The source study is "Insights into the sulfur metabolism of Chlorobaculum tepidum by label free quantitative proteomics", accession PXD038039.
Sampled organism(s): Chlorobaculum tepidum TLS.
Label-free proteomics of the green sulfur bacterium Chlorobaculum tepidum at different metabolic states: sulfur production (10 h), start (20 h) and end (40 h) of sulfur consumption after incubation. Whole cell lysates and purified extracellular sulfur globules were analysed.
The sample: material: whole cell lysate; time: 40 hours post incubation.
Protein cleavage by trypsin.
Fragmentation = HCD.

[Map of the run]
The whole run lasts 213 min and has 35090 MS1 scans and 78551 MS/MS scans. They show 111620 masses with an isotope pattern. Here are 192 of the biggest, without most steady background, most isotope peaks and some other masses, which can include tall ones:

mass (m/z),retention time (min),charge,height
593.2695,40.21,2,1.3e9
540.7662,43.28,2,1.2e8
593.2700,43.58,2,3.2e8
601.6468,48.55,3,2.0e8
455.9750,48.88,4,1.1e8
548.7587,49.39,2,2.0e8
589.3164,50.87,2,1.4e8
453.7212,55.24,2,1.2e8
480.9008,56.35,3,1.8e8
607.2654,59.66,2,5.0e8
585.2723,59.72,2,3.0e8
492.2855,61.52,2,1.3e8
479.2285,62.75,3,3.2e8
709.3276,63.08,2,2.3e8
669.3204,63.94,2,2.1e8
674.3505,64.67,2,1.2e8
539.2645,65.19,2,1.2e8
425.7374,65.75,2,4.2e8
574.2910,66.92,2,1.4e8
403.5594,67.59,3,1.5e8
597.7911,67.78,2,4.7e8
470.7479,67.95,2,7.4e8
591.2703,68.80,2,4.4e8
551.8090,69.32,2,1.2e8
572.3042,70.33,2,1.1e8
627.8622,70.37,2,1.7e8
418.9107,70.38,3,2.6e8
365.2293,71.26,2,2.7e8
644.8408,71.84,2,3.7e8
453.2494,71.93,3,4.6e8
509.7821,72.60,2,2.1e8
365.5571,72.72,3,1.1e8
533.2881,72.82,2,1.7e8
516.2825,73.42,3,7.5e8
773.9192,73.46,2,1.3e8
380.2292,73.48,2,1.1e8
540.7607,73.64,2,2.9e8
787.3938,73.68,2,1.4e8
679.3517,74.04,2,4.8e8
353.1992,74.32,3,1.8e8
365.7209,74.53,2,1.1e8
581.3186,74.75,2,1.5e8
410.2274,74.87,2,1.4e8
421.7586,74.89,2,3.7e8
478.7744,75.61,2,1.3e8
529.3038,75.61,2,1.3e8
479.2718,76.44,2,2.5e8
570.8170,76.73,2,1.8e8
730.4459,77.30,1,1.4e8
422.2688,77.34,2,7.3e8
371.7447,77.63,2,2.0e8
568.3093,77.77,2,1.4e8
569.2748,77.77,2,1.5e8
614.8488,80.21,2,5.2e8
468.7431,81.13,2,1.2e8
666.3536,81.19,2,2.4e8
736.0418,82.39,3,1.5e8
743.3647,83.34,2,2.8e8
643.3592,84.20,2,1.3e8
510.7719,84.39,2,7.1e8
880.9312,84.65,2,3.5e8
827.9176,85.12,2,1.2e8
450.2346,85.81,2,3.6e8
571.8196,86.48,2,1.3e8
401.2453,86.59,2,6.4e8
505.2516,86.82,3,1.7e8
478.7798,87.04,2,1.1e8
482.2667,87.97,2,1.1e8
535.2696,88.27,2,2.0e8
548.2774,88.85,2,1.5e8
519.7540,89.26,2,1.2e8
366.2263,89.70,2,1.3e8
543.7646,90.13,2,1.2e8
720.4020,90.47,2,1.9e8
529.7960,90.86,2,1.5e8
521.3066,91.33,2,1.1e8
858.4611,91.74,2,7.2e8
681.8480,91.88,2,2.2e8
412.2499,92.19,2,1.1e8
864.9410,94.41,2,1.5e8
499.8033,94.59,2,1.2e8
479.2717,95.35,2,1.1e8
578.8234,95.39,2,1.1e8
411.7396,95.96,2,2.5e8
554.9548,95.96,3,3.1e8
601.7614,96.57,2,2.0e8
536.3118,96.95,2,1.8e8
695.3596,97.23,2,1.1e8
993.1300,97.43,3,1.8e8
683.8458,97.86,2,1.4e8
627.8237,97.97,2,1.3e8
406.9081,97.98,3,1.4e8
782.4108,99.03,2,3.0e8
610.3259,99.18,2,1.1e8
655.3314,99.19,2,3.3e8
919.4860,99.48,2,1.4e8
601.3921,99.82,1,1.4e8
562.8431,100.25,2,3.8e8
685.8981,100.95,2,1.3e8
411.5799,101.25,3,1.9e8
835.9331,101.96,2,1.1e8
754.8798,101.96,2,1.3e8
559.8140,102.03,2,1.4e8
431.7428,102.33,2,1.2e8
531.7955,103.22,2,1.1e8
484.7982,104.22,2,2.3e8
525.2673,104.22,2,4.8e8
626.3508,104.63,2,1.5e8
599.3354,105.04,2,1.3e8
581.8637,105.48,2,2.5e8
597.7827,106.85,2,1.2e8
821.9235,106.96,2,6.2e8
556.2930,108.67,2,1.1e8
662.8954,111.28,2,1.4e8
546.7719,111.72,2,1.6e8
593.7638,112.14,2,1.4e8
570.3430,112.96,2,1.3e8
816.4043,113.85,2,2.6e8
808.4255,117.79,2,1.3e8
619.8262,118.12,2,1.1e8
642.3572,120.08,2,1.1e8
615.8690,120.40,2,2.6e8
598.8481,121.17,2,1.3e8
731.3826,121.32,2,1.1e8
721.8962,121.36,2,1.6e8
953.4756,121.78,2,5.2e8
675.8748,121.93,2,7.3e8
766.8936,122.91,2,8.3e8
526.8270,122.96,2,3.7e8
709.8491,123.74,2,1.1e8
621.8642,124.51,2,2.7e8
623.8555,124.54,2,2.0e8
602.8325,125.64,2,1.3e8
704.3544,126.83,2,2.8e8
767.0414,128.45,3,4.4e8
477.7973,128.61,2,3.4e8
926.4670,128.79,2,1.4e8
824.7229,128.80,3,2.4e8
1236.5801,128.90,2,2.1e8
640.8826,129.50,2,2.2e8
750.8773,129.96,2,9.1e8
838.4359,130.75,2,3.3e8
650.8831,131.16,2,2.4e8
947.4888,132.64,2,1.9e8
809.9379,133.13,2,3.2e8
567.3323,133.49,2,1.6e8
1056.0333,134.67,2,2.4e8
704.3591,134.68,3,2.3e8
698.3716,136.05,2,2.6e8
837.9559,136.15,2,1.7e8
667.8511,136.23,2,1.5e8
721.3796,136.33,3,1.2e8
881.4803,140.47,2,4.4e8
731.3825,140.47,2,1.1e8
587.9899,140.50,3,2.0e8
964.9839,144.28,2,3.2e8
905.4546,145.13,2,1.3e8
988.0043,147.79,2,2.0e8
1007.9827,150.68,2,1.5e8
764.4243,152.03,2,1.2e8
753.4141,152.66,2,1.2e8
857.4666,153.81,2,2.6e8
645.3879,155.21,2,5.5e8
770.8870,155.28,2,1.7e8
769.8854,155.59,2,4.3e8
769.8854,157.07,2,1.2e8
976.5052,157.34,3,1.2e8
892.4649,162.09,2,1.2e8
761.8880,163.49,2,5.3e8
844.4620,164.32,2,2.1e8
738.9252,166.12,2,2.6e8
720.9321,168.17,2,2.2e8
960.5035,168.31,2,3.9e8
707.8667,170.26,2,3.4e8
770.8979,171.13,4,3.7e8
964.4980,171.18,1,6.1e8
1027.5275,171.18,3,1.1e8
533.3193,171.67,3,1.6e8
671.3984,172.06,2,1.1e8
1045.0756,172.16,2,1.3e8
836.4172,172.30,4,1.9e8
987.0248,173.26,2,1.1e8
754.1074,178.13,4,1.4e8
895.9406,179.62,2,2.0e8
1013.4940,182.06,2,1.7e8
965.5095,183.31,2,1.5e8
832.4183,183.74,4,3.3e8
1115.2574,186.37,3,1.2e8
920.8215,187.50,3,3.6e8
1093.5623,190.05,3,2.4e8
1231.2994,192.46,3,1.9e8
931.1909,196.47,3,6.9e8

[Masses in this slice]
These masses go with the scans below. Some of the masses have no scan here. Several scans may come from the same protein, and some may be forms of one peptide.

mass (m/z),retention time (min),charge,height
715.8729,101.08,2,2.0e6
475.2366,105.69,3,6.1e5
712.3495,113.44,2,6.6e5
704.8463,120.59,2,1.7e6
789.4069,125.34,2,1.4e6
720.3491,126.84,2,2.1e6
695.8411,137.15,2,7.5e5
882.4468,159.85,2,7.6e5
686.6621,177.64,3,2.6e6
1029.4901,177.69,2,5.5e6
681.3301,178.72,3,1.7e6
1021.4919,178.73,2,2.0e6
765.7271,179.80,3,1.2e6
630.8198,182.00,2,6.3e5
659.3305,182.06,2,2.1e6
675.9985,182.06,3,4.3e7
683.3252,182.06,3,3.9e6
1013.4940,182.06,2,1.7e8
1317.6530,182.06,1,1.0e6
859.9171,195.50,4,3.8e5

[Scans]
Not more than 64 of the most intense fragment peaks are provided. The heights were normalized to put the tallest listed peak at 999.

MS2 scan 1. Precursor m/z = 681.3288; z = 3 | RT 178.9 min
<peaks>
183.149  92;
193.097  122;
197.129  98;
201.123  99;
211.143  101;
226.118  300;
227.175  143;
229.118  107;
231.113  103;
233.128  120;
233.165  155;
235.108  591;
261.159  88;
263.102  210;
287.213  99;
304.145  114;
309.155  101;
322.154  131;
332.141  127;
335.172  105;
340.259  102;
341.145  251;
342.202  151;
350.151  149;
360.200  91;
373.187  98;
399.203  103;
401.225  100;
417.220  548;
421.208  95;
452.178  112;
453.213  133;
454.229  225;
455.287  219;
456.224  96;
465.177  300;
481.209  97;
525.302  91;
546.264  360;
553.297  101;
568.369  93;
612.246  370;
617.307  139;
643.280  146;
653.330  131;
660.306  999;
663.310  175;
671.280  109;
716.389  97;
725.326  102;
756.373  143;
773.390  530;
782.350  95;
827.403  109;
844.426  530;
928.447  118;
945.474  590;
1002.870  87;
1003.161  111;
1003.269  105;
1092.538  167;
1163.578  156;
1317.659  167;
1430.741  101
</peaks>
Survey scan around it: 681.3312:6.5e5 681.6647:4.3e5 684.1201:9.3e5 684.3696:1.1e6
Peptide: DFW[Oxidation]FIGPAFTALNEGGQR, 90%
Peaks accounted for:
<peaks>
183.149  92 <?>;
193.097  122 <?>;
197.129  98 <?>;
201.123  99 <?>;
211.143  101 <?>;
226.118  300 <GPA internal>;
227.175  143 <?>;
229.118  107 <?>;
231.113  103 <?>;
233.128  120 <?>;
233.165  155 <FI-CO internal>;
235.108  591 <a2>;
261.159  88 <FI internal>;
263.102  210 <b2>;
287.213  99 <?>;
304.145  114 <?>;
309.155  101 <?>;
322.154  131 <FW[Oxidation]-CO internal>;
332.141  127 <?>;
335.172  105 <?>;
340.259  102 <?>;
341.145  251 <?>;
342.202  151 <?>;
350.151  149 <FW[Oxidation] internal>;
360.200  91 <y3>;
373.187  98 <GPAF internal>;
399.203  103 <?>;
401.225  100 <?>;
417.220  548 <y4>;
421.208  95 <?>;
452.178  112 <?>;
453.213  133 <?>;
454.229  225 <?>;
455.287  219 <?>;
456.224  96 <?>;
465.177  300 <b3>;
481.209  97 <?>;
525.302  91 <?>;
546.264  360 <y5>;
553.297  101 <?>;
568.369  93 <?>;
612.246  370 <b4>;
617.307  139 <?>;
643.280  146 <y6-NH3>;
653.330  131 <?>;
660.306  999 <y6>;
663.310  175 <?>;
671.280  109 <?>;
716.389  97 <?>;
725.326  102 <b5>;
756.373  143 <?>;
773.390  530 <y7>;
782.350  95 <b6>;
827.403  109 <y8-NH3>;
844.426  530 <y8>;
928.447  118 <y9-NH3>;
945.474  590 <y9>;
1002.870  87 <?>;
1003.161  111 <?>;
1003.269  105 <?>;
1092.538  167 <y10>;
1163.578  156 <y11>;
1317.659  167 <y13>;
1430.741  101 <y14>
</peaks>

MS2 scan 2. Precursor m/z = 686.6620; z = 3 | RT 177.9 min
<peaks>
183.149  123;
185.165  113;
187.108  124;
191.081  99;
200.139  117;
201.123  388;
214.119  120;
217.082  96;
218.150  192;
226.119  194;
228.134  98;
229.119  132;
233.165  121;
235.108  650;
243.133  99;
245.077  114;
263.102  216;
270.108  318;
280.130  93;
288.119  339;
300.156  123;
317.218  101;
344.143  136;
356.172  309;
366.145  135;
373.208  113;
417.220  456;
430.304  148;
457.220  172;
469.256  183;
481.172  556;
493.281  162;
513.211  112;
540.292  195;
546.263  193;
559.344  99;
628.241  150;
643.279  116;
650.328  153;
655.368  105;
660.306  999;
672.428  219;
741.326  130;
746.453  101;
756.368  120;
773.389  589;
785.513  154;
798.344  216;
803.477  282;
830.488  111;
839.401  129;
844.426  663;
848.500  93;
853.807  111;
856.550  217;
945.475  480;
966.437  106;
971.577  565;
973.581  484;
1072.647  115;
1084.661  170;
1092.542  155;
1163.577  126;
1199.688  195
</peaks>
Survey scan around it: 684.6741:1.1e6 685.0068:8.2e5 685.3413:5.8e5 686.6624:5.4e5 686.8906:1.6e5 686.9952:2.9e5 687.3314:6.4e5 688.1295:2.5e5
Relative to scan 1, the neutral mass is about 16.00 Da heavier. Recurring here: that scan's y4, y5, y6, y7, y8, y9, y10 and y11. Moved by the same mass: scan 1's b3 to 481.172, b4 to 628.241, b5 to 741.326, b6 to 798.344.
Peptide: DFW[Dioxidation]FIGPAFTALNEGGQR, 90%
Peaks accounted for:
<peaks>
183.149  123 <?>;
185.165  113 <?>;
187.108  124 <?>;
191.081  99 <?>;
200.139  117 <LN-CO internal>;
201.123  388 <?>;
214.119  120 <?>;
217.082  96 <?>;
218.150  192 <?>;
226.119  194 <GPA internal>;
228.134  98 <LN internal>;
229.119  132 <?>;
233.165  121 <?>;
235.108  650 <a2>;
243.133  99 <?>;
245.077  114 <?>;
263.102  216 <b2>;
270.108  318 <?>;
280.130  93 <?>;
288.119  339 <?>;
300.156  123 <?>;
317.218  101 <?>;
344.143  136 <?>;
356.172  309 <?>;
366.145  135 <FW[Dioxidation] internal>;
373.208  113 <?>;
417.220  456 <y4>;
430.304  148 <?>;
457.220  172 <?>;
469.256  183 <?>;
481.172  556 <b3>;
493.281  162 <?>;
513.211  112 <FW[Dioxidation]F internal>;
540.292  195 <?>;
546.263  193 <y5>;
559.344  99 <?>;
628.241  150 <b4>;
643.279  116 <y6-NH3>;
650.328  153 <y13-H2O++>;
655.368  105 <?>;
660.306  999 <y6>;
672.428  219 <?>;
741.326  130 <b5>;
746.453  101 <?>;
756.368  120 <y7-NH3>;
773.389  589 <y7>;
785.513  154 <?>;
798.344  216 <b6>;
803.477  282 <?>;
830.488  111 <?>;
839.401  129 <?>;
844.426  663 <y8>;
848.500  93 <?>;
853.807  111 <?>;
856.550  217 <?>;
945.475  480 <y9>;
966.437  106 <b8>;
971.577  565 <?>;
973.581  484 <?>;
1072.647  115 <?>;
1084.661  170 <?>;
1092.542  155 <y10>;
1163.577  126 <y11>;
1199.688  195 <?>
</peaks>

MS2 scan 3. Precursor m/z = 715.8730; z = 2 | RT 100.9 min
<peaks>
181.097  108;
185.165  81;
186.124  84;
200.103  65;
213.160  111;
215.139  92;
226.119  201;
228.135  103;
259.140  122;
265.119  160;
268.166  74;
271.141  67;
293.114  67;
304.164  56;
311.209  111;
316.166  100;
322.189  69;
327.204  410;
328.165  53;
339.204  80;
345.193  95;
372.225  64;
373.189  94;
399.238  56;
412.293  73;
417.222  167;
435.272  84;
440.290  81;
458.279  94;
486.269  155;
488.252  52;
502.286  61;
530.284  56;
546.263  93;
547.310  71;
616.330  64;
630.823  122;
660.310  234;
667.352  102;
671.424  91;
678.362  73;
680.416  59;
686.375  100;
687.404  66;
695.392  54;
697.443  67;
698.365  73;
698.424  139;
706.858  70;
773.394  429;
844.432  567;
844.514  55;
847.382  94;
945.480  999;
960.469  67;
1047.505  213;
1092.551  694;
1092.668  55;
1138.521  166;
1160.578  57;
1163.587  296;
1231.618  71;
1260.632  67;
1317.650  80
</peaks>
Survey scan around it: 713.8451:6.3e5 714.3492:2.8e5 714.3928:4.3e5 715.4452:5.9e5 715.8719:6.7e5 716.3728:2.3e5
Compared with scan 1, the neutral mass is about 611.23 Da lighter. The peaks in common include that scan's y5, y6, y7, y8, y9, y10, y11 and y13.
Peptide: IGPAFTALNEGGQR, 99%
Peaks accounted for:
<peaks>
181.097  108 <?>;
185.165  81 <?>;
186.124  84 <?>;
200.103  65 <?>;
213.160  111 <?>;
215.139  92 <?>;
226.119  201 <GPA internal>;
228.135  103 <LN internal>;
259.140  122 <?>;
265.119  160 <?>;
268.166  74 <b3>;
271.141  67 <?>;
293.114  67 <?>;
304.164  56 <?>;
311.209  111 <a4>;
316.166  100 <PAF internal>;
322.189  69 <?>;
327.204  410 <?>;
328.165  53 <?>;
339.204  80 <b4>;
345.193  95 <?>;
372.225  64 <?>;
373.189  94 <GPAF internal>;
399.238  56 <?>;
412.293  73 <?>;
417.222  167 <y4>;
435.272  84 <?>;
440.290  81 <?>;
458.279  94 <a5>;
486.269  155 <b5>;
488.252  52 <PAFTA internal>;
502.286  61 <?>;
530.284  56 <?>;
546.263  93 <y5>;
547.310  71 <?>;
616.330  64 <?>;
630.823  122 <y12++>;
660.310  234 <y6>;
667.352  102 <?>;
671.424  91 <?>;
678.362  73 <?>;
680.416  59 <?>;
686.375  100 <?>;
687.404  66 <?>;
695.392  54 <?>;
697.443  67 <?>;
698.365  73 <?>;
698.424  139 <?>;
706.858  70 <?>;
773.394  429 <y7>;
844.432  567 <y8>;
844.514  55 <?>;
847.382  94 <?>;
945.480  999 <y9>;
960.469  67 <?>;
1047.505  213 <?>;
1092.551  694 <y10>;
1092.668  55 <?>;
1138.521  166 <?>;
1160.578  57 <?>;
1163.587  296 <y11>;
1231.618  71 <?>;
1260.632  67 <y12>;
1317.650  80 <y13>
</peaks>

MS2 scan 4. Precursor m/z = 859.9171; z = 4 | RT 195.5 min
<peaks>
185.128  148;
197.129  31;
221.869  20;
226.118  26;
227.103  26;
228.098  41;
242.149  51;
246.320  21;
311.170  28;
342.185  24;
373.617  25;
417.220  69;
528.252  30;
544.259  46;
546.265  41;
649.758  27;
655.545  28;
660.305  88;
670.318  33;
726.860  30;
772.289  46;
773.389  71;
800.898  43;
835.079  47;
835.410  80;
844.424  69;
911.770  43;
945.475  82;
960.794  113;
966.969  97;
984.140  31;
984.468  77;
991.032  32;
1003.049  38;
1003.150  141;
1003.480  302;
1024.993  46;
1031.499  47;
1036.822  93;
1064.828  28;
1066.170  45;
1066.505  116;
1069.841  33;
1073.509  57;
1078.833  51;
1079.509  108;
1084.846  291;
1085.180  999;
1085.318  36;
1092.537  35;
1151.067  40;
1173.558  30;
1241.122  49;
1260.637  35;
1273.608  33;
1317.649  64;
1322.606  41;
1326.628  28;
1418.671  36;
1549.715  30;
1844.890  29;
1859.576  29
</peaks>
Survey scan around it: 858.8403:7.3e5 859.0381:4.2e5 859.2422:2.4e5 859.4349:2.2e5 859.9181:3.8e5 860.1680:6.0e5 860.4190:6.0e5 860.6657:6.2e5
Peptide: no confident match

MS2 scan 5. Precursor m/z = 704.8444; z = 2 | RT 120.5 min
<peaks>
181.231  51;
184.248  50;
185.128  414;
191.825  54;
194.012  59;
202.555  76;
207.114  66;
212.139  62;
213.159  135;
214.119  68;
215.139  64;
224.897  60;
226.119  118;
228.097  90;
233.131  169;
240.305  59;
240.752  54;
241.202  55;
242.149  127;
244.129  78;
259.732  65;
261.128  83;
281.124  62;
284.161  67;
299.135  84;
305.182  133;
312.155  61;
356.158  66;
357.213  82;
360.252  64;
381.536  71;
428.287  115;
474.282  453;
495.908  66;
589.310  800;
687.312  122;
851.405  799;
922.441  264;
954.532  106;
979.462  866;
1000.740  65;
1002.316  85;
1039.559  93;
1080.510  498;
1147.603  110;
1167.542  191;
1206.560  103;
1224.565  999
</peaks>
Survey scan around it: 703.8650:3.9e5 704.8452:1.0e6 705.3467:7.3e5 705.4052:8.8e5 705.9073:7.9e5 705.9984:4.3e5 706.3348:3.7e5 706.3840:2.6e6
Peptide: AIGSTGAFN[Deamidated]DWIR, 99%
Peaks accounted for:
<peaks>
181.231  51 <?>;
184.248  50 <?>;
185.128  414 <b2>;
191.825  54 <?>;
194.012  59 <?>;
202.555  76 <?>;
207.114  66 <?>;
212.139  62 <?>;
213.159  135 <?>;
214.119  68 <?>;
215.139  64 <?>;
224.897  60 <?>;
226.119  118 <?>;
228.097  90 <?>;
233.131  169 <?>;
240.305  59 <?>;
240.752  54 <?>;
241.202  55 <?>;
242.149  127 <b3>;
244.129  78 <?>;
259.732  65 <?>;
261.128  83 <?>;
281.124  62 <?>;
284.161  67 <?>;
299.135  84 <?>;
305.182  133 <?>;
312.155  61 <?>;
356.158  66 <?>;
357.213  82 <?>;
360.252  64 <?>;
381.536  71 <?>;
428.287  115 <?>;
474.282  453 <y3>;
495.908  66 <?>;
589.310  800 <y4>;
687.312  122 <y5-NH3>;
851.405  799 <y6>;
922.441  264 <y7>;
954.532  106 <?>;
979.462  866 <y8>;
1000.740  65 <?>;
1002.316  85 <?>;
1039.559  93 <?>;
1080.510  498 <y9>;
1147.603  110 <?>;
1167.542  191 <y10>;
1206.560  103 <y11-H2O>;
1224.565  999 <y11>
</peaks>

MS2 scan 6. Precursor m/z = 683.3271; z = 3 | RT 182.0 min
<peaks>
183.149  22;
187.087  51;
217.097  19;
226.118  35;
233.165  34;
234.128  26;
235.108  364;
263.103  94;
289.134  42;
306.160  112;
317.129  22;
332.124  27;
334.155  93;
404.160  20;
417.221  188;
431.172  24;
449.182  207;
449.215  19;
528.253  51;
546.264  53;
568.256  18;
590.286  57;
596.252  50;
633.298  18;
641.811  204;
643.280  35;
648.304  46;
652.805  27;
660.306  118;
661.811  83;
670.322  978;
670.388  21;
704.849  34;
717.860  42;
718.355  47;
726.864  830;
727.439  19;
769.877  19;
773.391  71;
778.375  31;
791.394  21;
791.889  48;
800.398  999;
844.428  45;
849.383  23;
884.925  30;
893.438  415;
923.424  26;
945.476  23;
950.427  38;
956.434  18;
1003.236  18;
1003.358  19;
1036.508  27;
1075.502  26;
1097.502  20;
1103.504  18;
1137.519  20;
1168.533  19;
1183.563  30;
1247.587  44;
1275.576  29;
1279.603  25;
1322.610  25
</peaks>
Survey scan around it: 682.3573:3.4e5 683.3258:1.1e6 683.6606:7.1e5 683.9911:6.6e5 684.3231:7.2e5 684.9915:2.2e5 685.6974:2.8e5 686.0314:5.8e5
Peptide: no confident match

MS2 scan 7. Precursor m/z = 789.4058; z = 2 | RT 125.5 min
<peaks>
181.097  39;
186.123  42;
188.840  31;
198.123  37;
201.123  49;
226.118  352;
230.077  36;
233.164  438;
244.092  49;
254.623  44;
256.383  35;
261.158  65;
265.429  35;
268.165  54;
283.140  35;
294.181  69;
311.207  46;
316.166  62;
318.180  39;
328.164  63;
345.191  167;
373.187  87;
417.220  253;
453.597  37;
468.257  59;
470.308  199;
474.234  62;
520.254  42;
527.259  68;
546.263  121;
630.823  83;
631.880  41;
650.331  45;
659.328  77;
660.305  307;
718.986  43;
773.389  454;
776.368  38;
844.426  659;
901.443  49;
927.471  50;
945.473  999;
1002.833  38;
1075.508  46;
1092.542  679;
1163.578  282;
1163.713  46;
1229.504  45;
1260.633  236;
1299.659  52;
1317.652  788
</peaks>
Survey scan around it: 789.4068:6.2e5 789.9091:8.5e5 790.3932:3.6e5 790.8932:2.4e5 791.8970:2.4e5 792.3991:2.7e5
Relative to scan 3, this peptide measures about 147.07 Da heavier. Shared peaks include scan 3's y7, y8, y9, y10, y11, y12, y12++ and y13.
Peptide: FIGPAFTALNEGGQR, 99%
Peaks accounted for:
<peaks>
181.097  39 <?>;
186.123  42 <?>;
188.840  31 <?>;
198.123  37 <?>;
201.123  49 <?>;
226.118  352 <GPA internal>;
230.077  36 <?>;
233.164  438 <a2>;
244.092  49 <NE internal>;
254.623  44 <?>;
256.383  35 <?>;
261.158  65 <b2>;
265.429  35 <?>;
268.165  54 <IGP internal>;
283.140  35 <?>;
294.181  69 <?>;
311.207  46 <?>;
316.166  62 <PAF internal>;
318.180  39 <b3>;
328.164  63 <?>;
345.191  167 <?>;
373.187  87 <GPAF internal>;
417.220  253 <y4>;
453.597  37 <?>;
468.257  59 <b5-H2O>;
470.308  199 <?>;
474.234  62 <?>;
520.254  42 <?>;
527.259  68 <?>;
546.263  121 <y5>;
630.823  83 <y12++>;
631.880  41 <?>;
650.331  45 <?>;
659.328  77 <y13++>;
660.305  307 <y6>;
718.986  43 <?>;
773.389  454 <y7>;
776.368  38 <?>;
844.426  659 <y8>;
901.443  49 <?>;
927.471  50 <y9-H2O>;
945.473  999 <y9>;
1002.833  38 <?>;
1075.508  46 <y10-NH3>;
1092.542  679 <y10>;
1163.578  282 <y11>;
1163.713  46 <?>;
1229.504  45 <?>;
1260.633  236 <y12>;
1299.659  52 <?>;
1317.652  788 <y13>
</peaks>

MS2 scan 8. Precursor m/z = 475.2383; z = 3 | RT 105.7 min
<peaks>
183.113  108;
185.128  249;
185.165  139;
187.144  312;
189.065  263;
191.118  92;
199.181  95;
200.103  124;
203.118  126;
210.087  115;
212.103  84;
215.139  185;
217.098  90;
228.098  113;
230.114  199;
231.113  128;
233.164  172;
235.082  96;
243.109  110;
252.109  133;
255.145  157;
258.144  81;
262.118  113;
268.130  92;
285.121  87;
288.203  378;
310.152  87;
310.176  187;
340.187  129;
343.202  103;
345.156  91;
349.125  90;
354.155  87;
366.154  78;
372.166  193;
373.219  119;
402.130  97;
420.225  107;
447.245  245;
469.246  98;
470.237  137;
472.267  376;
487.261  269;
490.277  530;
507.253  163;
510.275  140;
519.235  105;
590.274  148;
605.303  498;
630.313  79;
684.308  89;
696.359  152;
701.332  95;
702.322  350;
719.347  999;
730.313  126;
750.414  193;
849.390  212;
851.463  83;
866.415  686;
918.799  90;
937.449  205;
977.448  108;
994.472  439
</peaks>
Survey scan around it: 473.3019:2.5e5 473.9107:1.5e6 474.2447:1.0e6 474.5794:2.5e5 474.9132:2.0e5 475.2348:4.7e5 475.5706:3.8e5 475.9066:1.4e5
Relative to scan 5, the neutral mass is about 15.02 Da heavier. Recurring here: scan 5's b2. Moved by the same mass: scan 5's y6 to 866.415, y7 to 937.449, y8 to 994.472.
Peptide: AIGSTGAFNDW[Oxidation]IR, 75%
Peaks accounted for:
<peaks>
183.113  108 <?>;
185.128  249 <b2>;
185.165  139 <?>;
187.144  312 <?>;
189.065  263 <?>;
191.118  92 <?>;
199.181  95 <?>;
200.103  124 <?>;
203.118  126 <?>;
210.087  115 <?>;
212.103  84 <TGA-H2O internal>;
215.139  185 <?>;
217.098  90 <?>;
228.098  113 <?>;
230.114  199 <TGA internal>;
231.113  128 <?>;
233.164  172 <?>;
235.082  96 <?>;
243.109  110 <?>;
252.109  133 <?>;
255.145  157 <?>;
258.144  81 <IGS internal>;
262.118  113 <FN internal>;
268.130  92 <?>;
285.121  87 <?>;
288.203  378 <y2>;
310.152  87 <?>;
310.176  187 <?>;
340.187  129 <?>;
343.202  103 <?>;
345.156  91 <?>;
349.125  90 <?>;
354.155  87 <?>;
366.154  78 <?>;
372.166  193 <?>;
373.219  119 <?>;
402.130  97 <?>;
420.225  107 <?>;
447.245  245 <?>;
469.246  98 <?>;
470.237  137 <?>;
472.267  376 <y3-H2O>;
487.261  269 <?>;
490.277  530 <y3>;
507.253  163 <?>;
510.275  140 <?>;
519.235  105 <?>;
590.274  148 <?>;
605.303  498 <y4>;
630.313  79 <?>;
684.308  89 <?>;
696.359  152 <?>;
701.332  95 <y5-H2O>;
702.322  350 <y5-NH3>;
719.347  999 <y5>;
730.313  126 <?>;
750.414  193 <?>;
849.390  212 <y6-NH3>;
851.463  83 <?>;
866.415  686 <y6>;
918.799  90 <?>;
937.449  205 <y7>;
977.448  108 <y8-NH3>;
994.472  439 <y8>
</peaks>

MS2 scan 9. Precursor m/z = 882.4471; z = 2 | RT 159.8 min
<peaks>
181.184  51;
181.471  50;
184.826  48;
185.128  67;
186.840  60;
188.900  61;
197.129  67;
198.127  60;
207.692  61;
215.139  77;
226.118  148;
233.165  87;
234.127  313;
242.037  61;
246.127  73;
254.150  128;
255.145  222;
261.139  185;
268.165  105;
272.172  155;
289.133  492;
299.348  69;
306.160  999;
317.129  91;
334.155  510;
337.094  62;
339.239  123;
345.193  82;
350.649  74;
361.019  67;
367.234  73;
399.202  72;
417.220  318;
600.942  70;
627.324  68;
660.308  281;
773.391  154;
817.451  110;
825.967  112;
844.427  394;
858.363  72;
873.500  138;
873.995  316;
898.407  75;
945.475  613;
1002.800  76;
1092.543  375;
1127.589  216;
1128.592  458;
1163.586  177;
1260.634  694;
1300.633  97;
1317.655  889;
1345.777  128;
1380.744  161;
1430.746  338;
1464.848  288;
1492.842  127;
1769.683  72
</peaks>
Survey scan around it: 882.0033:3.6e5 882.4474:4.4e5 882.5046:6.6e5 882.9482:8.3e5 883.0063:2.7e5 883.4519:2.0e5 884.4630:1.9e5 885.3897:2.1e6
Relative to scan 7, the neutral mass is about 186.08 Da heavier. Shared peaks include scan 7's y6, y7, y8, y9, y10, y11, y12 and y13.
Peptide: WFIGPAFTALNEGGQR, 99%
Peaks accounted for:
<peaks>
181.184  51 <?>;
181.471  50 <?>;
184.826  48 <?>;
185.128  67 <AL internal>;
186.840  60 <?>;
188.900  61 <?>;
197.129  67 <?>;
198.127  60 <?>;
207.692  61 <?>;
215.139  77 <?>;
226.118  148 <GPA internal>;
233.165  87 <?>;
234.127  313 <?>;
242.037  61 <?>;
246.127  73 <?>;
254.150  128 <?>;
255.145  222 <?>;
261.139  185 <?>;
268.165  105 <IGP internal>;
272.172  155 <?>;
289.133  492 <?>;
299.348  69 <?>;
306.160  999 <a2>;
317.129  91 <?>;
334.155  510 <b2>;
337.094  62 <?>;
339.239  123 <?>;
345.193  82 <?>;
350.649  74 <?>;
361.019  67 <?>;
367.234  73 <?>;
399.202  72 <?>;
417.220  318 <y4>;
600.942  70 <?>;
627.324  68 <?>;
660.308  281 <y6>;
773.391  154 <y7>;
817.451  110 <?>;
825.967  112 <?>;
844.427  394 <y8>;
858.363  72 <?>;
873.500  138 <?>;
873.995  316 <?>;
898.407  75 <?>;
945.475  613 <y9>;
1002.800  76 <?>;
1092.543  375 <y10>;
1127.589  216 <?>;
1128.592  458 <?>;
1163.586  177 <y11>;
1260.634  694 <y12>;
1300.633  97 <y13-NH3>;
1317.655  889 <y13>;
1345.777  128 <?>;
1380.744  161 <?>;
1430.746  338 <y14>;
1464.848  288 <?>;
1492.842  127 <?>;
1769.683  72 <?>
</peaks>

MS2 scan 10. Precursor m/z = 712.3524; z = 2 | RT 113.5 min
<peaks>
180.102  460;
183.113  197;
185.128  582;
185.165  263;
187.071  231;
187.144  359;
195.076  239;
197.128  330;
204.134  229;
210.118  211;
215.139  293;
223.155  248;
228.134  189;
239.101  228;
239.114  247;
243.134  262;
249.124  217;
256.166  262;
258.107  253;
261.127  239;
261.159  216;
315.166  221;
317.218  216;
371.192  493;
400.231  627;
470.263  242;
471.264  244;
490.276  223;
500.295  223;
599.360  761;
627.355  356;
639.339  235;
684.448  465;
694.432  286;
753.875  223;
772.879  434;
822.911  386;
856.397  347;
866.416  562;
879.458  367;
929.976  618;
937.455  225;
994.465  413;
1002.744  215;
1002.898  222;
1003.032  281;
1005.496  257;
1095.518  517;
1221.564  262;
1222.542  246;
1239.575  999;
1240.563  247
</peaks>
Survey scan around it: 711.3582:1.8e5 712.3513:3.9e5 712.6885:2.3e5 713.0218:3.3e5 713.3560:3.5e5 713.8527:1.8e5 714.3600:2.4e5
Against scan 5, the neutral mass is about 15.02 Da heavier. Recurring here: scan 5's b2. Shifted by that mass: scan 5's y6 to 866.416, y7 to 937.455, y8 to 994.465, y9 to 1095.518, y11 to 1239.575.
Peptide: AIGSTGAFNDW[Oxidation]IR, 70%
Peaks accounted for:
<peaks>
180.102  460 <?>;
183.113  197 <?>;
185.128  582 <b2>;
185.165  263 <?>;
187.071  231 <?>;
187.144  359 <?>;
195.076  239 <?>;
197.128  330 <?>;
204.134  229 <?>;
210.118  211 <?>;
215.139  293 <?>;
223.155  248 <?>;
228.134  189 <?>;
239.101  228 <?>;
239.114  247 <?>;
243.134  262 <?>;
249.124  217 <?>;
256.166  262 <?>;
258.107  253 <?>;
261.127  239 <?>;
261.159  216 <?>;
315.166  221 <?>;
317.218  216 <?>;
371.192  493 <?>;
400.231  627 <?>;
470.263  242 <?>;
471.264  244 <?>;
490.276  223 <y3>;
500.295  223 <?>;
599.360  761 <?>;
627.355  356 <?>;
639.339  235 <?>;
684.448  465 <?>;
694.432  286 <?>;
753.875  223 <?>;
772.879  434 <?>;
822.911  386 <?>;
856.397  347 <?>;
866.416  562 <y6>;
879.458  367 <?>;
929.976  618 <?>;
937.455  225 <y7>;
994.465  413 <y8>;
1002.744  215 <?>;
1002.898  222 <?>;
1003.032  281 <?>;
1005.496  257 <?>;
1095.518  517 <y9>;
1221.564  262 <y11-H2O>;
1222.542  246 <y11-NH3>;
1239.575  999 <y11>;
1240.563  247 <?>
</peaks>

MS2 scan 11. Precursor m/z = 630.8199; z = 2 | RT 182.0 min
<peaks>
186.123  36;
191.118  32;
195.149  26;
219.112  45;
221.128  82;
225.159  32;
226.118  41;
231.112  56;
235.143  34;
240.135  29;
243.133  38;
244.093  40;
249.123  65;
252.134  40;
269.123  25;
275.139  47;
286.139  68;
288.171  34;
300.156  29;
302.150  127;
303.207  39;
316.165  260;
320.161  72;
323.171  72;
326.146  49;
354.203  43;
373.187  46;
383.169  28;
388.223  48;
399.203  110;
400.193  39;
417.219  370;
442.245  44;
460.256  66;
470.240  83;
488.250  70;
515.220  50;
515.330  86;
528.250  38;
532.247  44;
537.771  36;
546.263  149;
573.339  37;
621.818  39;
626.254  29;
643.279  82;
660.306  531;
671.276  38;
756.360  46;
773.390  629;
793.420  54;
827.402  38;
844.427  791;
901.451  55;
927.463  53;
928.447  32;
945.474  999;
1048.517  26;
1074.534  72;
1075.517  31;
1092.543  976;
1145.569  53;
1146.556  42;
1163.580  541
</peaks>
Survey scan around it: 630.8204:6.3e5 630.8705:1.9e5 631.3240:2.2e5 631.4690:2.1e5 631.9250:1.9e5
Compared with scan 3, this peptide measures about 170.11 Da lighter. Recurring here: that scan's y5, y6, y7, y9, y10 and y11. Moved by the same mass: scan 3's b5 to 316.165 (b3 here).
Peptide: PAFTALNEGGQR, 99%
Peaks accounted for:
<peaks>
186.123  36 <?>;
191.118  32 <AF-CO internal>;
195.149  26 <?>;
219.112  45 <AF internal>;
221.128  82 <FT-CO internal>;
225.159  32 <?>;
226.118  41 <?>;
231.112  56 <FT-H2O internal>;
235.143  34 <?>;
240.135  29 <?>;
243.133  38 <?>;
244.093  40 <NE internal>;
249.123  65 <FT internal>;
252.134  40 <?>;
269.123  25 <?>;
275.139  47 <?>;
286.139  68 <?>;
288.171  34 <a3>;
300.156  29 <?>;
302.150  127 <AFT-H2O internal>;
303.207  39 <?>;
316.165  260 <b3>;
320.161  72 <AFT internal>;
323.171  72 <?>;
326.146  49 <?>;
354.203  43 <?>;
373.187  46 <?>;
383.169  28 <?>;
388.223  48 <?>;
399.203  110 <b4-H2O>;
400.193  39 <y4-NH3>;
417.219  370 <?>;
442.245  44 <?>;
460.256  66 <a5>;
470.240  83 <b5-H2O>;
488.250  70 <b5>;
515.220  50 <?>;
515.330  86 <?>;
528.250  38 <y5-H2O>;
532.247  44 <?>;
537.771  36 <y10-H2O++>;
546.263  149 <y5>;
573.339  37 <?>;
621.818  39 <precursor-H2O++>;
626.254  29 <?>;
643.279  82 <y6-NH3>;
660.306  531 <y6>;
671.276  38 <?>;
756.360  46 <y7-NH3>;
773.390  629 <y7>;
793.420  54 <?>;
827.402  38 <?>;
844.427  791 <b8>;
901.451  55 <?>;
927.463  53 <y9-H2O>;
928.447  32 <y9-NH3>;
945.474  999 <y9>;
1048.517  26 <?>;
1074.534  72 <y10-H2O>;
1075.517  31 <y10-NH3>;
1092.543  976 <y10>;
1145.569  53 <y11-H2O>;
1146.556  42 <y11-NH3>;
1163.580  541 <y11>
</peaks>

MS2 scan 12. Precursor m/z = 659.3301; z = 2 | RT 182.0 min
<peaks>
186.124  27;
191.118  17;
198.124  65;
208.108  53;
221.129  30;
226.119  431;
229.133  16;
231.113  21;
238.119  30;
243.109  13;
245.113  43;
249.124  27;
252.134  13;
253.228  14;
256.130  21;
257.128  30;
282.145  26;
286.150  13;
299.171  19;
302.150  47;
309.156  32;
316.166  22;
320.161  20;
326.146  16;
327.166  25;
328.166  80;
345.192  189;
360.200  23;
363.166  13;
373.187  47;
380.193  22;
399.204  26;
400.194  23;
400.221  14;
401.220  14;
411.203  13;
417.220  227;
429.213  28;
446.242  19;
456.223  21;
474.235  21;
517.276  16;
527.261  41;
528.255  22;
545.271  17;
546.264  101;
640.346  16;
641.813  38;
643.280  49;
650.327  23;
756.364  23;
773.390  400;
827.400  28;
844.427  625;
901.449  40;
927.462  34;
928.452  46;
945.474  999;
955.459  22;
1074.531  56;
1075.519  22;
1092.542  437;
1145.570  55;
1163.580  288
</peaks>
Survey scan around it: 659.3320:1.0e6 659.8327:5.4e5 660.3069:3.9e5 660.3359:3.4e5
Against scan 11, this peptide measures about 57.02 Da heavier. The peaks in common include that scan's y5, y7, y9, y10 and y11. Shifted by that mass: that scan's b3 to 373.187 (b4 here), b5 to 545.271 (b6 here), b8 to 901.449 (b9 here).
Peptide: GPAFTALNEGGQR, 99%
Peaks accounted for:
<peaks>
186.124  27 <?>;
191.118  17 <?>;
198.124  65 <a3>;
208.108  53 <b3-H2O>;
221.129  30 <FT-CO internal>;
226.119  431 <b3>;
229.133  16 <?>;
231.113  21 <FT-H2O internal>;
238.119  30 <?>;
243.109  13 <GGQ internal>;
245.113  43 <?>;
249.124  27 <FT internal>;
252.134  13 <?>;
253.228  14 <?>;
256.130  21 <?>;
257.128  30 <?>;
282.145  26 <?>;
286.150  13 <y2-NH3>;
299.171  19 <ALN internal>;
302.150  47 <AFT-H2O internal>;
309.156  32 <?>;
316.166  22 <PAF internal>;
320.161  20 <AFT internal>;
326.146  16 <?>;
327.166  25 <?>;
328.166  80 <?>;
345.192  189 <a4>;
360.200  23 <y3>;
363.166  13 <?>;
373.187  47 <b4>;
380.193  22 <?>;
399.204  26 <?>;
400.194  23 <y4-NH3>;
400.221  14 <TALN internal>;
401.220  14 <?>;
411.203  13 <?>;
417.220  227 <y4>;
429.213  28 <?>;
446.242  19 <a5>;
456.223  21 <b5-H2O>;
474.235  21 <b5>;
517.276  16 <a6>;
527.261  41 <b6-H2O>;
528.255  22 <y5-H2O>;
545.271  17 <b6>;
546.264  101 <y5>;
640.346  16 <b7-H2O>;
641.813  38 <?>;
643.280  49 <y6-NH3>;
650.327  23 <precursor-H2O++>;
756.364  23 <y7-NH3>;
773.390  400 <y7>;
827.400  28 <y8-NH3>;
844.427  625 <y8>;
901.449  40 <b9>;
927.462  34 <y9-H2O>;
928.452  46 <y9-NH3>;
945.474  999 <y9>;
955.459  22 <?>;
1074.531  56 <y10-H2O>;
1075.519  22 <y10-NH3>;
1092.542  437 <y10>;
1145.570  55 <y11-H2O>;
1163.580  288 <y11>
</peaks>

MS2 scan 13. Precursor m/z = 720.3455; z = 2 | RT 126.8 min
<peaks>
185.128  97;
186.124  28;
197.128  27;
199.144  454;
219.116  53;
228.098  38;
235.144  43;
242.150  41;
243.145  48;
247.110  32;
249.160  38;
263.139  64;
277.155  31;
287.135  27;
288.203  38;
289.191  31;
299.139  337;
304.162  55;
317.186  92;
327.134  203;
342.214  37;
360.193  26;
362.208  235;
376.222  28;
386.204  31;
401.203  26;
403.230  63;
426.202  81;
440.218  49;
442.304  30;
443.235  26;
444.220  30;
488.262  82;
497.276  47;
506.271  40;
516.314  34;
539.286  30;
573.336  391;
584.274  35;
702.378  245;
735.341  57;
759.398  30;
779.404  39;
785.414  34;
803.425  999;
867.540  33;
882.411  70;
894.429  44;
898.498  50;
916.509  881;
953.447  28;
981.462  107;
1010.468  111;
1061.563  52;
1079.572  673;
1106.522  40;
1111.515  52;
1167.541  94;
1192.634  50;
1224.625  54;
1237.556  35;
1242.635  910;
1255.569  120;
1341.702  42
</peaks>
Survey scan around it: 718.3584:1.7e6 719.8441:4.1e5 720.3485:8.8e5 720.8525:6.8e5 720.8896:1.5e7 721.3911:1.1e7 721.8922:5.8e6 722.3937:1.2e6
Peptide: AIGSTGAFNDW[Dioxidation]IR, 40%
Peaks accounted for:
<peaks>
185.128  97 <b2>;
186.124  28 <?>;
197.128  27 <?>;
199.144  454 <?>;
219.116  53 <?>;
228.098  38 <?>;
235.144  43 <?>;
242.150  41 <b3>;
243.145  48 <?>;
247.110  32 <?>;
249.160  38 <?>;
263.139  64 <?>;
277.155  31 <?>;
287.135  27 <?>;
288.203  38 <y2>;
289.191  31 <?>;
299.139  337 <?>;
304.162  55 <?>;
317.186  92 <?>;
327.134  203 <?>;
342.214  37 <?>;
360.193  26 <?>;
362.208  235 <?>;
376.222  28 <?>;
386.204  31 <?>;
401.203  26 <?>;
403.230  63 <?>;
426.202  81 <?>;
440.218  49 <?>;
442.304  30 <?>;
443.235  26 <?>;
444.220  30 <?>;
488.262  82 <y3-H2O>;
497.276  47 <?>;
506.271  40 <y3>;
516.314  34 <?>;
539.286  30 <?>;
573.336  391 <?>;
584.274  35 <?>;
702.378  245 <?>;
735.341  57 <y5>;
759.398  30 <?>;
779.404  39 <?>;
785.414  34 <?>;
803.425  999 <?>;
867.540  33 <?>;
882.411  70 <y6>;
894.429  44 <?>;
898.498  50 <?>;
916.509  881 <?>;
953.447  28 <y7>;
981.462  107 <?>;
1010.468  111 <y8>;
1061.563  52 <?>;
1079.572  673 <?>;
1106.522  40 <?>;
1111.515  52 <y9>;
1167.541  94 <?>;
1192.634  50 <?>;
1224.625  54 <?>;
1237.556  35 <y11-H2O>;
1242.635  910 <?>;
1255.569  120 <y11>;
1341.702  42 <?>
</peaks>

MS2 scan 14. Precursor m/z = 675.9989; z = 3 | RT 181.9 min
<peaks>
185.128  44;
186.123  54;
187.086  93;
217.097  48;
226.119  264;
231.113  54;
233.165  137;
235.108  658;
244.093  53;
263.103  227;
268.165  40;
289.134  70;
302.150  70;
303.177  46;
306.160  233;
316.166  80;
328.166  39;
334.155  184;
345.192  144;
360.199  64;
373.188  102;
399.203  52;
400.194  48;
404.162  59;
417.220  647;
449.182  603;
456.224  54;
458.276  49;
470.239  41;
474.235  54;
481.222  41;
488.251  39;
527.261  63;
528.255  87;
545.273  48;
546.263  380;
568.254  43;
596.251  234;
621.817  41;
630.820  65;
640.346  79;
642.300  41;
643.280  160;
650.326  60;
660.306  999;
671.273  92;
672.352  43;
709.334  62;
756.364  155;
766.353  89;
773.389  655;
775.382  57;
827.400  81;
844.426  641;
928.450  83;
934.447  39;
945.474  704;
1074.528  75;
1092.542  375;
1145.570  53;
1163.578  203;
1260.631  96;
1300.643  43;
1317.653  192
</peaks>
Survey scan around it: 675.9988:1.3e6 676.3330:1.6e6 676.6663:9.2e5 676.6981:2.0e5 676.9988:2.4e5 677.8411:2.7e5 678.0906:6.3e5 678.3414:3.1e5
Compared with scan 1, this peptide measures about 15.99 Da lighter. The peaks in common include scan 1's y5, y6, y7, y8, y9, y10, y11 and y13. Moved by the same mass: scan 1's b3 to 449.182, b4 to 596.251, b5 to 709.334, b6 to 766.353.
Peptide: DFWFIGPAFTALNEGGQR, 99%
Peaks accounted for:
<peaks>
185.128  44 <AL internal>;
186.123  54 <?>;
187.086  93 <?>;
217.097  48 <?>;
226.119  264 <GPA internal>;
231.113  54 <?>;
233.165  137 <?>;
235.108  658 <a2>;
244.093  53 <NE internal>;
263.103  227 <b2>;
268.165  40 <IGP internal>;
289.134  70 <?>;
302.150  70 <?>;
303.177  46 <y2>;
306.160  233 <FW-CO internal>;
316.166  80 <PAF internal>;
328.166  39 <?>;
334.155  184 <FW internal>;
345.192  144 <?>;
360.199  64 <y3>;
373.188  102 <GPAF internal>;
399.203  52 <?>;
400.194  48 <y4-NH3>;
404.162  59 <?>;
417.220  647 <y4>;
449.182  603 <b3>;
456.224  54 <?>;
458.276  49 <?>;
470.239  41 <?>;
474.235  54 <?>;
481.222  41 <FWF internal>;
488.251  39 <PAFTA internal>;
527.261  63 <?>;
528.255  87 <y5-H2O>;
545.273  48 <?>;
546.263  380 <y5>;
568.254  43 <a4>;
596.251  234 <b4>;
621.817  41 <y12-H2O++>;
630.820  65 <y12++>;
640.346  79 <?>;
642.300  41 <y6-H2O>;
643.280  160 <y6-NH3>;
650.326  60 <y13-H2O++>;
660.306  999 <y6>;
671.273  92 <?>;
672.352  43 <?>;
709.334  62 <b5>;
756.364  155 <y7-NH3>;
766.353  89 <b6>;
773.389  655 <y7>;
775.382  57 <?>;
827.400  81 <y8-NH3>;
844.426  641 <y8>;
928.450  83 <y9-NH3>;
934.447  39 <b8>;
945.474  704 <y9>;
1074.528  75 <y10-H2O>;
1092.542  375 <y10>;
1145.570  53 <y11-H2O>;
1163.578  203 <y11>;
1260.631  96 <y12>;
1300.643  43 <?>;
1317.653  192 <y13>
</peaks>

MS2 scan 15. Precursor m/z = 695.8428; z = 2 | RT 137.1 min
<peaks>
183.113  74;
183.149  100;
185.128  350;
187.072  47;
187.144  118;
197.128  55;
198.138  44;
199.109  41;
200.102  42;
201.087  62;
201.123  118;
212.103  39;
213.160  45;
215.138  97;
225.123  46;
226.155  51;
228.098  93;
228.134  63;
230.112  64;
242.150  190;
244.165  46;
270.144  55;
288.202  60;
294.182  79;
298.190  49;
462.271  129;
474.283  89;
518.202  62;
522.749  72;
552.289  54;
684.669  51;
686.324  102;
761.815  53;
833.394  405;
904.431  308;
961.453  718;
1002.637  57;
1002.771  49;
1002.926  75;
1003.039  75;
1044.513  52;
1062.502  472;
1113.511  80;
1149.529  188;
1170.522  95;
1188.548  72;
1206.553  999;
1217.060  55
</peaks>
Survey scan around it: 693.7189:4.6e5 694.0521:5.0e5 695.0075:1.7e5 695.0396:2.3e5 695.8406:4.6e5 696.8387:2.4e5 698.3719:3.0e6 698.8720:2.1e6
Relative to scan 5, the neutral mass is about 18.00 Da lighter. Recurring here: scan 5's b2, b3 and y3. Shifted by that mass: that scan's y6 to 833.394, y7 to 904.431, y8 to 961.453, y9 to 1062.502, y10 to 1149.529.
Peptide: AIGSTGAFN[Ammonia-loss]DWIR, 75%
Peaks accounted for:
<peaks>
183.113  74 <?>;
183.149  100 <?>;
185.128  350 <b2>;
187.072  47 <?>;
187.144  118 <?>;
197.128  55 <?>;
198.138  44 <?>;
199.109  41 <?>;
200.102  42 <?>;
201.087  62 <?>;
201.123  118 <?>;
212.103  39 <TGA-H2O internal>;
213.160  45 <?>;
215.138  97 <?>;
225.123  46 <?>;
226.155  51 <?>;
228.098  93 <?>;
228.134  63 <?>;
230.112  64 <TGA internal>;
242.150  190 <b3>;
244.165  46 <?>;
270.144  55 <?>;
288.202  60 <y2>;
294.182  79 <?>;
298.190  49 <?>;
462.271  129 <?>;
474.283  89 <y3>;
518.202  62 <?>;
522.749  72 <y9-H2O++>;
552.289  54 <?>;
684.669  51 <?>;
686.324  102 <y5>;
761.815  53 <?>;
833.394  405 <y6>;
904.431  308 <y7>;
961.453  718 <y8>;
1002.637  57 <?>;
1002.771  49 <?>;
1002.926  75 <?>;
1003.039  75 <?>;
1044.513  52 <?>;
1062.502  472 <y9>;
1113.511  80 <?>;
1149.529  188 <y10>;
1170.522  95 <?>;
1188.548  72 <y11-H2O>;
1206.553  999 <y11>;
1217.060  55 <?>
</peaks>

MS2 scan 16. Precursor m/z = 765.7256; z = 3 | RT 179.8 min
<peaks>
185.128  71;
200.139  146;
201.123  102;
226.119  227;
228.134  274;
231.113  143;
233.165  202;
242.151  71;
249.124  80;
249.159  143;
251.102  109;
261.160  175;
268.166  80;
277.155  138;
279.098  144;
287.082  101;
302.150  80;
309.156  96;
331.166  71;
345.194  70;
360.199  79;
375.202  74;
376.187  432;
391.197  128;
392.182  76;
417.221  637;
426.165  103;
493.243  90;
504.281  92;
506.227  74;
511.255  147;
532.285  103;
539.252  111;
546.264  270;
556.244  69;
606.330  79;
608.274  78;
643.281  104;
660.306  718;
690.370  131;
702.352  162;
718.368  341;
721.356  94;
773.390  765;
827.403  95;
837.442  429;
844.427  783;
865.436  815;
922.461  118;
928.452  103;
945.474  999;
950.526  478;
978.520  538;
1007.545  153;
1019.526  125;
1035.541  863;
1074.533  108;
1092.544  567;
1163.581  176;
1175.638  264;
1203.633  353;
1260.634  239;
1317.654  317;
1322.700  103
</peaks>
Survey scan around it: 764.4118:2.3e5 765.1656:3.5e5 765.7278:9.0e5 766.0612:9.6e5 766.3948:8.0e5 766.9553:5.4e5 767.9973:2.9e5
Relative to scan 14, the neutral mass is about 269.18 Da heavier. Shared peaks include scan 14's y6, y7, y8, y9, y10, y11, y12 and y13. Moved by the same mass: scan 14's b2 to 532.285 (b4 here), b3 to 718.368 (b5 here), b4 to 865.436 (b6 here), b5 to 978.520 (b7 here), b6 to 1035.541 (b8 here).
Peptide: IRDFWFIGPAFTALNEGGQR, 99%
Peaks accounted for:
<peaks>
185.128  71 <AL internal>;
200.139  146 <LN-CO internal>;
201.123  102 <?>;
226.119  227 <GPA internal>;
228.134  274 <LN internal>;
231.113  143 <FT-H2O internal>;
233.165  202 <FI-CO internal>;
242.151  71 <?>;
249.124  80 <FT internal>;
249.159  143 <?>;
251.102  109 <?>;
261.160  175 <FI internal>;
268.166  80 <IGP internal>;
277.155  138 <?>;
279.098  144 <?>;
287.082  101 <?>;
302.150  80 <?>;
309.156  96 <?>;
331.166  71 <?>;
345.194  70 <?>;
360.199  79 <y3>;
375.202  74 <?>;
376.187  432 <?>;
391.197  128 <AFTA internal>;
392.182  76 <?>;
417.221  637 <y4>;
426.165  103 <?>;
493.243  90 <?>;
504.281  92 <?>;
506.227  74 <?>;
511.255  147 <?>;
532.285  103 <b4>;
539.252  111 <?>;
546.264  270 <y5>;
556.244  69 <?>;
606.330  79 <?>;
608.274  78 <?>;
643.281  104 <y6-NH3>;
660.306  718 <y6>;
690.370  131 <a5>;
702.352  162 <?>;
718.368  341 <b5>;
721.356  94 <?>;
773.390  765 <y7>;
827.403  95 <y8-NH3>;
837.442  429 <a6>;
844.427  783 <y8>;
865.436  815 <b6>;
922.461  118 <?>;
928.452  103 <y9-NH3>;
945.474  999 <y9>;
950.526  478 <a7>;
978.520  538 <b7>;
1007.545  153 <a8>;
1019.526  125 <?>;
1035.541  863 <b8>;
1074.533  108 <y10-H2O>;
1092.544  567 <y10>;
1163.581  176 <y11>;
1175.638  264 <a10>;
1203.633  353 <b10>;
1260.634  239 <y12>;
1317.654  317 <y13>;
1322.700  103 <?>
</peaks>

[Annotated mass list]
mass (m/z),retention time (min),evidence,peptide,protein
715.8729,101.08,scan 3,IGPAFTALNEGGQR,fmoA
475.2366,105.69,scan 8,AIGSTGAFNDW[Oxidation]IR (uncertain),"fmoA, if the peptide is right"
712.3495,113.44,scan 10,AIGSTGAFNDW[Oxidation]IR (uncertain),"fmoA, if the peptide is right"
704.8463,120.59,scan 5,AIGSTGAFN[Deamidated]DWIR,fmoA
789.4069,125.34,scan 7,FIGPAFTALNEGGQR,fmoA
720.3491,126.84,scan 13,AIGSTGAFNDW[Dioxidation]IR (only a guess),"fmoA, if the peptide is right"
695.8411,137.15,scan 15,AIGSTGAFN[Ammonia-loss]DWIR (uncertain),"fmoA, if the peptide is right"
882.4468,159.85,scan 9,WFIGPAFTALNEGGQR,fmoA
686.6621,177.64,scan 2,DFW[Dioxidation]FIGPAFTALNEGGQR,fmoA
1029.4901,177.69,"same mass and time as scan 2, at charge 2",DFW[Dioxidation]FIGPAFTALNEGGQR,fmoA
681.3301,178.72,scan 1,DFW[Oxidation]FIGPAFTALNEGGQR,fmoA
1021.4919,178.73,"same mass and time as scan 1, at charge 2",DFW[Oxidation]FIGPAFTALNEGGQR,fmoA
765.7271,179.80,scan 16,IRDFWFIGPAFTALNEGGQR,fmoA
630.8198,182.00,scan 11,PAFTALNEGGQR,fmoA
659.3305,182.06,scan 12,GPAFTALNEGGQR,fmoA
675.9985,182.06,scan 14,DFWFIGPAFTALNEGGQR,fmoA
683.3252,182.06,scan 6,unassigned,-
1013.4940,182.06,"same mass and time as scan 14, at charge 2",DFWFIGPAFTALNEGGQR,fmoA
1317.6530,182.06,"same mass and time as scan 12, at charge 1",GPAFTALNEGGQR,fmoA
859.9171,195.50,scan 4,unassigned,-

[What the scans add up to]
- Scans 1, 2, 3, 5, 7, 9, 11, 12, 14 and 16: 8 peptides of Bacteriochlorophyll a protein (fmoA, Q46393). These scans cover residues 169-199 of its 366 residues. Scans 8, 10, 13 and 15 may belong here too.